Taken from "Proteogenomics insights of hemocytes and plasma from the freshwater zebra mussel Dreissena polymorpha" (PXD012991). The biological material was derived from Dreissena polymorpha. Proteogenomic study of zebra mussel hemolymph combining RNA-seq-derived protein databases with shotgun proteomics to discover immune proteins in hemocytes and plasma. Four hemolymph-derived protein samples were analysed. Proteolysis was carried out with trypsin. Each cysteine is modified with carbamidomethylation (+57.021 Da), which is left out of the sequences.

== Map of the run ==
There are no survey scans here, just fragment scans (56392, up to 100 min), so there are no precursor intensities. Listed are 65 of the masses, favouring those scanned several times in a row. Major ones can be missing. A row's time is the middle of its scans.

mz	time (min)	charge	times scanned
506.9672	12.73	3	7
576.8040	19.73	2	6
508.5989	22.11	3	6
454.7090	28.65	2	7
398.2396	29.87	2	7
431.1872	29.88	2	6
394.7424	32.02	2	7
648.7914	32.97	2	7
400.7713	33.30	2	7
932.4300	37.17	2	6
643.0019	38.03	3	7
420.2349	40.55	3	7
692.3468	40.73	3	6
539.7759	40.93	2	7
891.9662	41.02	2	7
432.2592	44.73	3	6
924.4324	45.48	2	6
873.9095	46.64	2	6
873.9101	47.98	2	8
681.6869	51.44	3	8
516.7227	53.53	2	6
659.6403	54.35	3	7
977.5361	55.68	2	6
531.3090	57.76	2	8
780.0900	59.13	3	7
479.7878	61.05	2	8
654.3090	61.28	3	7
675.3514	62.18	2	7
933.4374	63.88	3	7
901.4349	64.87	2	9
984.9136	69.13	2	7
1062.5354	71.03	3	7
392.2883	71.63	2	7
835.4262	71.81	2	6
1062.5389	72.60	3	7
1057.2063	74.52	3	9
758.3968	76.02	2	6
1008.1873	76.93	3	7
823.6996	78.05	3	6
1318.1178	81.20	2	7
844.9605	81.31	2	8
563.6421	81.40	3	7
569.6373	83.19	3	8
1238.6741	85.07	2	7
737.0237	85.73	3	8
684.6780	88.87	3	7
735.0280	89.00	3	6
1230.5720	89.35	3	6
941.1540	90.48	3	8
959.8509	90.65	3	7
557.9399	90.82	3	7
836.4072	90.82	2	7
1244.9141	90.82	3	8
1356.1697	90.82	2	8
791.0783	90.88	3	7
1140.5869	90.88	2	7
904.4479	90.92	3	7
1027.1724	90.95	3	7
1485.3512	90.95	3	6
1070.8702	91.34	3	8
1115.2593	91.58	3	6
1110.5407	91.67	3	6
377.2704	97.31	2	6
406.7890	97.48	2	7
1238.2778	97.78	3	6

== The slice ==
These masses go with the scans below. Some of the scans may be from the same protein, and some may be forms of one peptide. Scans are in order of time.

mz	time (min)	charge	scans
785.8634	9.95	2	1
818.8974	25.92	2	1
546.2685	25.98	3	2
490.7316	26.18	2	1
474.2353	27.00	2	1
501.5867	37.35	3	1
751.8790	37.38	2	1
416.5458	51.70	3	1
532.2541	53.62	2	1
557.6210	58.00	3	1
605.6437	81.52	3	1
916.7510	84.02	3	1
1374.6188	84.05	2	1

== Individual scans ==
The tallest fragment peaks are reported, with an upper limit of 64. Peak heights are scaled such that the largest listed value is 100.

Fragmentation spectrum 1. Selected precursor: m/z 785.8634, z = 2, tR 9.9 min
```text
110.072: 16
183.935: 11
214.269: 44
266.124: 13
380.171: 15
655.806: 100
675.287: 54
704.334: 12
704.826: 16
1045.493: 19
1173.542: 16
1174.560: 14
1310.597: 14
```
Putative IDs: {"YPHQNQKPNCER": 0.90}
Protein: Uncharacterized protein (DPMN_060103, A0A9D4HFJ8)
Assignments: 110.072 Imm-H, 266.124 HQ internal, 380.171 b3-H2O, 655.806 y10(2+), 675.287 y5, 704.334 y11(2+), 1045.493 y8, 1173.542 y9, 1310.597 y10

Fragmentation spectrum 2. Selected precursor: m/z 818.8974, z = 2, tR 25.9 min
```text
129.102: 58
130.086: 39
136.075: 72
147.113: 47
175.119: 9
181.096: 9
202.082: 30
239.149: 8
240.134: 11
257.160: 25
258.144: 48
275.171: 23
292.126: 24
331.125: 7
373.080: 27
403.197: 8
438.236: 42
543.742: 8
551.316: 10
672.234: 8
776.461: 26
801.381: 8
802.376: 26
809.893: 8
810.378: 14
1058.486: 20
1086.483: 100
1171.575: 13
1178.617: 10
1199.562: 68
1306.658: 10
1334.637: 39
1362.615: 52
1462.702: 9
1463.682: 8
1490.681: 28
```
Putative IDs: {"SNEQENRVEIYQK": 0.99}
Protein: CYRIA/CYRIB Rac1 binding domain-containing protein (DPMN_115329, A0A9D4KLQ9)
Assignments: 129.102 y1-H2O, 130.086 y1-NH3, 136.075 Imm-Y, 147.113 y1, 202.082 b2, 257.160 y2-H2O, 258.144 y2-NH3, 275.171 y2, 292.126 YQ internal, 331.125 b3, 438.236 y3, 543.742 b9(2+), 551.316 y4, 809.893 precursor-H2O(2+), 810.378 precursor-NH3(2+), 1058.486 a9, 1086.483 b9, 1171.575 a10, 1178.617 y9, 1199.562 b10, 1306.658 y10, 1334.637 a11, 1362.615 b11, 1490.681 b12

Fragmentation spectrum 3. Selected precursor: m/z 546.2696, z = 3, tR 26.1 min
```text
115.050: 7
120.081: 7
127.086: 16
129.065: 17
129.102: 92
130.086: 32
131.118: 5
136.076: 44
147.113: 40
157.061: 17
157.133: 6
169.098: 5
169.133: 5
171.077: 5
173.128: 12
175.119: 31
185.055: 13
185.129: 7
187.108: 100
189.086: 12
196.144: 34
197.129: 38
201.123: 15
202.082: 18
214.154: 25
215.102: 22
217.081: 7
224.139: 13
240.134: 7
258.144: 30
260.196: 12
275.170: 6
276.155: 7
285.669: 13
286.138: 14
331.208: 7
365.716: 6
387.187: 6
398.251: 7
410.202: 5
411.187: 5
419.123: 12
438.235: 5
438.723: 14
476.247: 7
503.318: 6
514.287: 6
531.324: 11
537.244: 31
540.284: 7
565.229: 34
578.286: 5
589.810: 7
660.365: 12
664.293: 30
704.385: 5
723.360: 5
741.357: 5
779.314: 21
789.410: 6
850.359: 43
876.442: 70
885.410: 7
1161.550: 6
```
Same neutral mass as scan 2, at another charge and at about the same time. The peaks in common include that scan's b2, y1, y2 and y3.
Putative IDs: {"SNEQENRVEIYQK": 0.90}
Protein: CYRIA/CYRIB Rac1 binding domain-containing protein (DPMN_115329, A0A9D4KLQ9)
Assignments: 129.102 y1-H2O, 130.086 y1-NH3, 136.076 Imm-Y, 147.113 y1, 185.055 b2-NH3, 202.082 b2, 258.144 y2-NH3, 275.170 y2, 438.235 y3, 589.810 y9(2+)

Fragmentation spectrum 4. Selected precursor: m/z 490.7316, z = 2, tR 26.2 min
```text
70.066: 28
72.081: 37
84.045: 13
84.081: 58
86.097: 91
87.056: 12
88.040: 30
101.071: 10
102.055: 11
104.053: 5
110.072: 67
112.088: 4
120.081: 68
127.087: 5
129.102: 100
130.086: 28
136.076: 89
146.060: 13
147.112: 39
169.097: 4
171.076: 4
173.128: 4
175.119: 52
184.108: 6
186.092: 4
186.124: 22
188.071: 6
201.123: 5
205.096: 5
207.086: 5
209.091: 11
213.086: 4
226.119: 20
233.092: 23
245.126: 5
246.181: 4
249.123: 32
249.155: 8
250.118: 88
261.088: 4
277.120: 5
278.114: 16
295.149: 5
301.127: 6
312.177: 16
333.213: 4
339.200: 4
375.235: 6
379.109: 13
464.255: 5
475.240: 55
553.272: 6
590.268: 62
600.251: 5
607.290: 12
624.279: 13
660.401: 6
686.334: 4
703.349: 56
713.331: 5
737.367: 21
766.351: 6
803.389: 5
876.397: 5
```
Putative IDs: {"NYIDYHR": 0.99}
Protein: Uncharacterized protein (DPMN_060103, A0A9D4HFJ8)
Assignments: 86.097 Imm-L/I, 87.056 a1, 88.040 Imm-D, 110.072 Imm-H, 112.088 Imm-R-NH3, 136.076 Imm-Y, 175.119 y1, 250.118 a2, 261.088 b2-NH3, 278.114 b2, 295.149 y2-NH3, 301.127 YH internal, 312.177 y2, 475.240 y3, 590.268 y4, 686.334 y5-NH3, 703.349 y5

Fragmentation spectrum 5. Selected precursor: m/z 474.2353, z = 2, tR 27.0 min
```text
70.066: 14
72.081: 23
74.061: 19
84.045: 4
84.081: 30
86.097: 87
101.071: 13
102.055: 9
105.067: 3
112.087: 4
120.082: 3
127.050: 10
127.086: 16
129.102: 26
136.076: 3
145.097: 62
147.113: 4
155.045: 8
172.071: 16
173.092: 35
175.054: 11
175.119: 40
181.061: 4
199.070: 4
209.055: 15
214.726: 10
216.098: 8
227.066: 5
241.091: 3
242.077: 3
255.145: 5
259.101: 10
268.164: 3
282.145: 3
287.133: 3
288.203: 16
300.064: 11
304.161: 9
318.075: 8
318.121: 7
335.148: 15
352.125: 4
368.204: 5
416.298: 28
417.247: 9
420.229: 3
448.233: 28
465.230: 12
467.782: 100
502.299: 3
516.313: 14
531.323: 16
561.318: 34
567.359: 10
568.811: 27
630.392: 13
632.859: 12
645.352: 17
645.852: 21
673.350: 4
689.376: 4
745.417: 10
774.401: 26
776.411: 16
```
Putative IDs: {"NGMVEIER": 0.75}
Protein: Uncharacterized protein (DPMN_047162, A0A9D4I2V9), if the peptide is right
Assignments: 72.081 Imm-V, 84.045 Imm-E-H2O, 86.097 Imm-L/I, 102.055 Imm-E, 112.087 Imm-R-NH3, 155.045 b2-NH3, 172.071 b2, 175.119 y1, 287.133 y2-NH3, 304.161 y2, 417.247 y3, 465.230 precursor-H2O(2+), 645.352 y5, 776.411 y6

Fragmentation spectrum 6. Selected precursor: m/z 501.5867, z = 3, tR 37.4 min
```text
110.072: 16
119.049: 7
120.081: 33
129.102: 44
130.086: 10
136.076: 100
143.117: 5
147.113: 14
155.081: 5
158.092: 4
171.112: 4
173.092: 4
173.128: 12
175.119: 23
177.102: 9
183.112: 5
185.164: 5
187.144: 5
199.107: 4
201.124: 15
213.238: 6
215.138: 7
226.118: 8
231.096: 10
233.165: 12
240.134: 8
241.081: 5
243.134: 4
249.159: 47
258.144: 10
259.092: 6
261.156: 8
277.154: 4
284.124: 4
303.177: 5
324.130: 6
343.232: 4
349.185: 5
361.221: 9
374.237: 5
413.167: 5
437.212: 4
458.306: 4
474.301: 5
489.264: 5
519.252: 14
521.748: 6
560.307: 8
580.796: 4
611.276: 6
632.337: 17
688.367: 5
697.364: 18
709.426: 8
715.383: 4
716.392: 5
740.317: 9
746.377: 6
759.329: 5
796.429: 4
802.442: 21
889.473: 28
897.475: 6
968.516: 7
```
Putative IDs: {"YIEEATVHADLNK": 0.99}
Protein: CYRIA/CYRIB Rac1 binding domain-containing protein (DPMN_115329, A0A9D4KLQ9)
Assignments: 110.072 Imm-H, 129.102 y1-H2O, 130.086 y1-NH3, 136.076 Imm-Y, 147.113 y1, 249.159 a2, 261.156 y2, 277.154 b2, 324.130 HAD internal, 349.185 y6(2+), 374.237 y3, 437.212 HADL internal, 489.264 y4, 560.307 y5, 697.364 y6, 796.429 y7, 897.475 y8, 968.516 y9
Looks chimeric with: ISGLISEQR (2+, m/z 501.78): 175.119 y1, 201.124 b2, 258.144 b3, 303.177 y2, 519.252 y4, 632.337 y5, 802.442 y7, 889.473 y8

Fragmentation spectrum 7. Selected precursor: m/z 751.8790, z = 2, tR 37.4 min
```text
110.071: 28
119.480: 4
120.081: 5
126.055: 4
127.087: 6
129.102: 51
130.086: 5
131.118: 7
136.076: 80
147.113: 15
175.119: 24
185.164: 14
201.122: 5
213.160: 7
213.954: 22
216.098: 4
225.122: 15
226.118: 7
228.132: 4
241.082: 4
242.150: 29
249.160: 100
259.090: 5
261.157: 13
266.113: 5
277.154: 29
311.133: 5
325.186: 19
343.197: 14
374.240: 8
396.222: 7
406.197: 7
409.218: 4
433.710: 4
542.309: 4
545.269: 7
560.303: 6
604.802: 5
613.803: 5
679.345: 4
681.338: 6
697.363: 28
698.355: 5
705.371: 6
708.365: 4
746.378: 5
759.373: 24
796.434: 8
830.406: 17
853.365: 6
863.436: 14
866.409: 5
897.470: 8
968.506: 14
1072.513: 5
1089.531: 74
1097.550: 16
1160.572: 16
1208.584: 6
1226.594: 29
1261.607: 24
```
The same neutral mass as scan 6, in a different charge state and at about the same time. The peaks in common include scan 6's y1, y2, y3, y5, y6, y7, y8 and y9.
Putative IDs: {"YIEEATVHADLNK": 0.99}
Protein: CYRIA/CYRIB Rac1 binding domain-containing protein (DPMN_115329, A0A9D4KLQ9)
Assignments: 110.071 Imm-H, 129.102 y1-H2O, 130.086 y1-NH3, 136.076 Imm-Y, 147.113 y1, 201.122 TV internal, 228.132 LN internal, 241.082 EE-H2O internal, 249.160 a2, 259.090 EE internal, 261.157 y2, 277.154 b2, 374.240 y3, 406.197 b3, 409.218 ATVH internal, 560.303 y5, 604.802 y11-H2O(2+), 613.803 y11(2+), 679.345 y6-H2O, 697.363 y6, 796.434 y7, 897.470 y8, 968.506 y9, 1097.550 y10, 1208.584 y11-H2O, 1226.594 y11

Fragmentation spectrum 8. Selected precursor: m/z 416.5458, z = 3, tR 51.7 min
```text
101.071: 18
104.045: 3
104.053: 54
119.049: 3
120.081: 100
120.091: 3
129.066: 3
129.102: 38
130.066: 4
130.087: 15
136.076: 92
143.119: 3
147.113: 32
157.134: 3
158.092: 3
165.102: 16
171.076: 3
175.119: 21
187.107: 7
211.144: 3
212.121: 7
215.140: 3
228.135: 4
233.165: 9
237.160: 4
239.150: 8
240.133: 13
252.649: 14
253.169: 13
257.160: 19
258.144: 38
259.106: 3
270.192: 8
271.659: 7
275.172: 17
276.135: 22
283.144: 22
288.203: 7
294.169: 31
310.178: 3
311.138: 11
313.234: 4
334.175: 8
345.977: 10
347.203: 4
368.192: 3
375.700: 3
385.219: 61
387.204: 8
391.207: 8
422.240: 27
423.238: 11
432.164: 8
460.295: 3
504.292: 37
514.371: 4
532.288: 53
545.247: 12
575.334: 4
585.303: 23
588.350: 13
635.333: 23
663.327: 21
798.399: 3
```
Putative IDs: {"LRDFMYFQK": 0.99}
Protein: CYRIA/CYRIB Rac1 binding domain-containing protein (DPMN_115329, A0A9D4KLQ9)
Assignments: 101.071 Imm-Q, 104.053 Imm-M, 120.081 Imm-F, 129.102 y1-H2O, 130.087 y1-NH3, 136.076 Imm-Y, 147.113 y1, 253.169 b2-NH3, 257.160 y2-H2O, 258.144 y2-NH3, 270.192 b2, 275.172 y2, 276.135 FQ internal, 283.144 YF-CO internal, 311.138 YF internal, 368.192 b3-NH3, 385.219 b3, 422.240 y3, 504.292 a4, 532.288 b4, 585.303 y4, 635.333 a5, 663.327 b5

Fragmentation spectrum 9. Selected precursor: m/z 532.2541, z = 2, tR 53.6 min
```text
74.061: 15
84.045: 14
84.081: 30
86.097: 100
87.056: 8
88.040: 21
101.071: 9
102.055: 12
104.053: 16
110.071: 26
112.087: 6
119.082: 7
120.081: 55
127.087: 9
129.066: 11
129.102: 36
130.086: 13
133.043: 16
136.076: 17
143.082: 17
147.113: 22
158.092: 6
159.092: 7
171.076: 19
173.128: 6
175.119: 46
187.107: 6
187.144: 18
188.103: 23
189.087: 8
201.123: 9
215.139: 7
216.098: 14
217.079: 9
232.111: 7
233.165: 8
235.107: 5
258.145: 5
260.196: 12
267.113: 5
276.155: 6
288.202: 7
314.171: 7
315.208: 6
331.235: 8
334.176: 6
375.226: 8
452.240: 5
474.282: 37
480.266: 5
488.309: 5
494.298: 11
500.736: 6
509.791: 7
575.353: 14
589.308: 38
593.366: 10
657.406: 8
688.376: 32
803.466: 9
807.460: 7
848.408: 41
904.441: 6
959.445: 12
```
Putative IDs: {"NTCVDWLR": 0.99}
Protein: CYRIA/CYRIB Rac1 binding domain-containing protein (DPMN_115329, A0A9D4KLQ9)
Assignments: 74.061 Imm-T, 86.097 Imm-L/I, 87.056 a1, 88.040 Imm-D, 112.087 Imm-R-NH3, 133.043 Imm-C(cam), 158.092 y1-NH3, 159.092 Imm-W, 175.119 y1, 188.103 a2, 216.098 b2, 288.202 y2, 474.282 y3, 589.308 y4, 688.376 y5, 848.408 y6

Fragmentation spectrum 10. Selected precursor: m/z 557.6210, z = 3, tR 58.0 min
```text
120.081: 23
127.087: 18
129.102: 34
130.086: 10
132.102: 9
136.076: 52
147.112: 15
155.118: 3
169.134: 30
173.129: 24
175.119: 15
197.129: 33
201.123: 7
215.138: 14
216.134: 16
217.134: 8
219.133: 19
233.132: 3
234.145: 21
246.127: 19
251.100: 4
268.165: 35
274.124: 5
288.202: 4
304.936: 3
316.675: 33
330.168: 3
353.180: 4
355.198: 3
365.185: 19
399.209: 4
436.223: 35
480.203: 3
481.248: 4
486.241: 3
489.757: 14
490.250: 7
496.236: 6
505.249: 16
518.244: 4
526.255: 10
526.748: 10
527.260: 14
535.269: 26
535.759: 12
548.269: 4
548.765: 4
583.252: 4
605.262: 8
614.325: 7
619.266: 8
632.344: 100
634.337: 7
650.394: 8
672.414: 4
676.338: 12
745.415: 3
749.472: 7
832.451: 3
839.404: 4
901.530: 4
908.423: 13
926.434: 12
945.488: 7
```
Putative IDs: {"SKLESMYSIPVAMSK": 0.99}
Protein: Uncharacterized protein (DPMN_060103, A0A9D4HFJ8)
Assignments: 129.102 y1-H2O, 130.086 y1-NH3, 136.076 Imm-Y, 147.112 y1, 169.134 PV-CO internal, 173.129 SI-CO internal, 197.129 PV internal, 201.123 SI internal, 216.134 b2, 234.145 y2, 251.100 YS internal, 268.165 PVA internal, 316.675 y6(2+), 330.168 LES internal, 365.185 y3, 399.209 PVAM internal, 436.223 y4, 486.241 PVAMS internal, 489.757 y9-NH3(2+), 614.325 y6-H2O, 632.344 y6, 676.338 b6, 745.415 y7, 832.451 y8, 839.404 b7, 908.423 b8-H2O, 926.434 b8

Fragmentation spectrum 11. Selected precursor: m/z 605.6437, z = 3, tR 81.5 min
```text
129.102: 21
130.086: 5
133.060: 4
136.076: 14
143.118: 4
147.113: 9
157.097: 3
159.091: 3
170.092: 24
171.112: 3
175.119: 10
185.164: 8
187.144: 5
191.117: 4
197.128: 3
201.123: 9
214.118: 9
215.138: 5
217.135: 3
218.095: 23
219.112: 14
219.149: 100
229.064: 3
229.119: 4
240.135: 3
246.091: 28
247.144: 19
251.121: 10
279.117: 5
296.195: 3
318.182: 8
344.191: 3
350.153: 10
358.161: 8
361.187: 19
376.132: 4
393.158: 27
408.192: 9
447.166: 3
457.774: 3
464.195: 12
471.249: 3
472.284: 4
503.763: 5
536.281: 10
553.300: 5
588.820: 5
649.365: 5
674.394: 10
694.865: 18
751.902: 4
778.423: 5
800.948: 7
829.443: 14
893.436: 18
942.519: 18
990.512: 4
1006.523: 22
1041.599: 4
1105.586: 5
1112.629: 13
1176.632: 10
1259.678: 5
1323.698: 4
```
Putative IDs: {"FVNMFAVLDELKNM(+15.99)K": 0.99}
Protein: CYRIA/CYRIB Rac1 binding domain-containing protein (DPMN_115329, A0A9D4KLQ9)
Assignments: 129.102 y1-H2O, 130.086 y1-NH3, 147.113 y1, 219.149 a2, 247.144 b2, 318.182 FAV internal, 344.191 y3-CH4SO, 350.153 MFA internal, 358.161 LDE internal, 361.187 b3, 393.158 NMF internal, 408.192 y3, 464.195 NMFA internal, 503.763 y8(2+), 536.281 y4, 553.300 y9(2+), 588.820 y10(2+), 649.365 y5, 778.423 y6, 829.443 y7-CH4SO, 893.436 y7, 942.519 y8-CH4SO, 1006.523 y8, 1041.599 y9-CH4SO, 1105.586 y9, 1112.629 y10-CH4SO, 1176.632 y10, 1323.698 y11

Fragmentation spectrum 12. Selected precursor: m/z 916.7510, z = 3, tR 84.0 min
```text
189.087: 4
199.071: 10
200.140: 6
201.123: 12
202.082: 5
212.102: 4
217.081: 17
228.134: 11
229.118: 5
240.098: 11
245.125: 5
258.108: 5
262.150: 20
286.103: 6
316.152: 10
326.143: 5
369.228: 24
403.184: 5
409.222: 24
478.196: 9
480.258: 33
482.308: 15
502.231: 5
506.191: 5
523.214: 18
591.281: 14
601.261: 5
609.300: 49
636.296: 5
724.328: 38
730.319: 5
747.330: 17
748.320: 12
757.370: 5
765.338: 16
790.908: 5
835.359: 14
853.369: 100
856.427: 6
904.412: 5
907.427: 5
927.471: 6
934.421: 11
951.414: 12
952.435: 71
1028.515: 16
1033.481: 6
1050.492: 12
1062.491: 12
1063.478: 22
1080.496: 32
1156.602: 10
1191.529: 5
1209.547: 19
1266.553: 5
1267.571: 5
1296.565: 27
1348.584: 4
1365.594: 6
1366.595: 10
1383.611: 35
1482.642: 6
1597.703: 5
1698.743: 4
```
Putative IDs: {"SGTNYLEWVTDVSSEQVEDEAFSR": 0.99}
Protein: Uncharacterized protein (DPMN_060103, A0A9D4HFJ8)
Assignments: 189.087 TD-CO internal, 199.071 TD-H2O internal, 200.140 QV-CO internal, 201.123 VT internal, 217.081 TD internal, 228.134 QV internal, 229.118 VE internal, 240.098 EQ-H2O internal, 245.125 y2-NH3, 258.108 EQ internal, 262.150 y2, 316.152 VTD internal, 403.184 TDVS internal, 409.222 y3, 480.258 y4, 502.231 WVTD internal, 506.191 b5-NH3, 523.214 b5, 591.281 y5-H2O, 609.300 y5, 636.296 b6, 724.328 y6, 747.330 b7-H2O, 748.320 b7-NH3, 765.338 b7, 835.359 y7-H2O, 853.369 y7, 934.421 y8-H2O, 951.414 b8, 952.435 y8, 1033.481 b9-NH3, 1050.492 b9, 1062.491 y9-H2O, 1063.478 y9-NH3, 1080.496 y9, 1191.529 y10-H2O, 1209.547 y10, 1266.553 b11, 1296.565 y11, 1348.584 b12-NH3, 1365.594 y12-H2O, 1366.595 y12-NH3, 1383.611 y12, 1482.642 y13, 1597.703 y14, 1698.743 y15

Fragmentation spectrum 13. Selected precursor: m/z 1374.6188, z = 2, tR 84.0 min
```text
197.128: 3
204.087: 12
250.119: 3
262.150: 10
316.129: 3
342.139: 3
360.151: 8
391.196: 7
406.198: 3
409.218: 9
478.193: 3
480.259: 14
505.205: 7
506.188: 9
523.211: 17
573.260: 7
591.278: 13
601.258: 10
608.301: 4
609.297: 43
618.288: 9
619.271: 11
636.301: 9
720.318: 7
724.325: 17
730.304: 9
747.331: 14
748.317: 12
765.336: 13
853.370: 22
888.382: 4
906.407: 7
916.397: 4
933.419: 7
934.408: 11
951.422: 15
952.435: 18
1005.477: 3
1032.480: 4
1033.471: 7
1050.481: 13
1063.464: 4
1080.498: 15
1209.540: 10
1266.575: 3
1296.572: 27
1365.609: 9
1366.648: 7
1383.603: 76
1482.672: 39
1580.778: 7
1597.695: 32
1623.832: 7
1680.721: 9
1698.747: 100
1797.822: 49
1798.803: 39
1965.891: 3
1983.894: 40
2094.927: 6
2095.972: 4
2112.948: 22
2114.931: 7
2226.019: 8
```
The same neutral mass as scan 12, at another charge and at about the same time. The peaks in common include scan 12's y8, y9, y10, y11, y12, y13, y14 and y15.
Putative IDs: {"SGTNYLEWVTDVSSEQVEDEAFSR": 0.99}
Protein: Uncharacterized protein (DPMN_060103, A0A9D4HFJ8)
Assignments: 262.150 y2, 316.129 EW internal, 342.139 b4-H2O, 360.151 b4, 391.196 NYL internal, 406.198 YLE internal, 409.218 y3, 480.259 y4, 505.205 b5-H2O, 506.188 b5-NH3, 523.211 b5, 608.301 a6, 609.297 y5, 618.288 b6-H2O, 619.271 b6-NH3, 636.301 b6, 724.325 y6, 747.331 b7-H2O, 748.317 b7-NH3, 765.336 b7, 853.370 y7, 933.419 b8-H2O, 951.422 b8, 952.435 y8, 1032.480 b9-H2O, 1033.471 b9-NH3, 1050.481 b9, 1063.464 y9-NH3, 1080.498 y9, 1209.540 y10, 1266.575 b11, 1296.572 y11, 1383.603 y12, 1482.672 y13, 1597.695 y14, 1680.721 y15-H2O, 1698.747 y15, 1797.822 y16, 1965.891 y17-H2O, 1983.894 y17, 2094.927 y18-H2O, 2112.948 y18, 2226.019 y19

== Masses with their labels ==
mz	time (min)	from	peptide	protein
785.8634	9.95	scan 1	YPHQNQKPNCER	Uncharacterized protein (A0A9D4HFJ8)
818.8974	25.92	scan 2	SNEQENRVEIYQK	CYRIA/CYRIB Rac1 binding domain-containing protein (A0A9D4KLQ9)
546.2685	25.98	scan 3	SNEQENRVEIYQK	CYRIA/CYRIB Rac1 binding domain-containing protein (A0A9D4KLQ9)
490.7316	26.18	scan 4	NYIDYHR	Uncharacterized protein (A0A9D4HFJ8)
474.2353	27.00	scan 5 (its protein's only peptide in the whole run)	NGMVEIER (uncertain)	Uncharacterized protein (A0A9D4I2V9), if the peptide is right (rests on one peptide)
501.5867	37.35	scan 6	YIEEATVHADLNK	CYRIA/CYRIB Rac1 binding domain-containing protein (A0A9D4KLQ9)
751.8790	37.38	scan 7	YIEEATVHADLNK	CYRIA/CYRIB Rac1 binding domain-containing protein (A0A9D4KLQ9)
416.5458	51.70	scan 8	LRDFMYFQK	CYRIA/CYRIB Rac1 binding domain-containing protein (A0A9D4KLQ9)
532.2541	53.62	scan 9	NTCVDWLR	CYRIA/CYRIB Rac1 binding domain-containing protein (A0A9D4KLQ9)
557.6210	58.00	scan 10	SKLESMYSIPVAMSK	Uncharacterized protein (A0A9D4HFJ8)
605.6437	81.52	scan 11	FVNMFAVLDELKNM(+15.99)K	CYRIA/CYRIB Rac1 binding domain-containing protein (A0A9D4KLQ9)
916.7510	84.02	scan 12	SGTNYLEWVTDVSSEQVEDEAFSR	Uncharacterized protein (A0A9D4HFJ8)
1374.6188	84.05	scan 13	SGTNYLEWVTDVSSEQVEDEAFSR	Uncharacterized protein (A0A9D4HFJ8)

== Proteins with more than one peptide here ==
- Scans 1, 4, 10, 12 and 13: 4 peptides of Uncharacterized protein (DPMN_060103, A0A9D4HFJ8). These scans cover residues 12-26, 45-68 and 84-102 of its 148 residues.
- Scans 2, 3, 6, 7, 8, 9 and 11: 5 peptides of CYRIA/CYRIB Rac1 binding domain-containing protein (DPMN_115329, A0A9D4KLQ9). These scans cover residues 319-331, 358-370, 382-390, 424-438 and 774-781 of its 920 residues.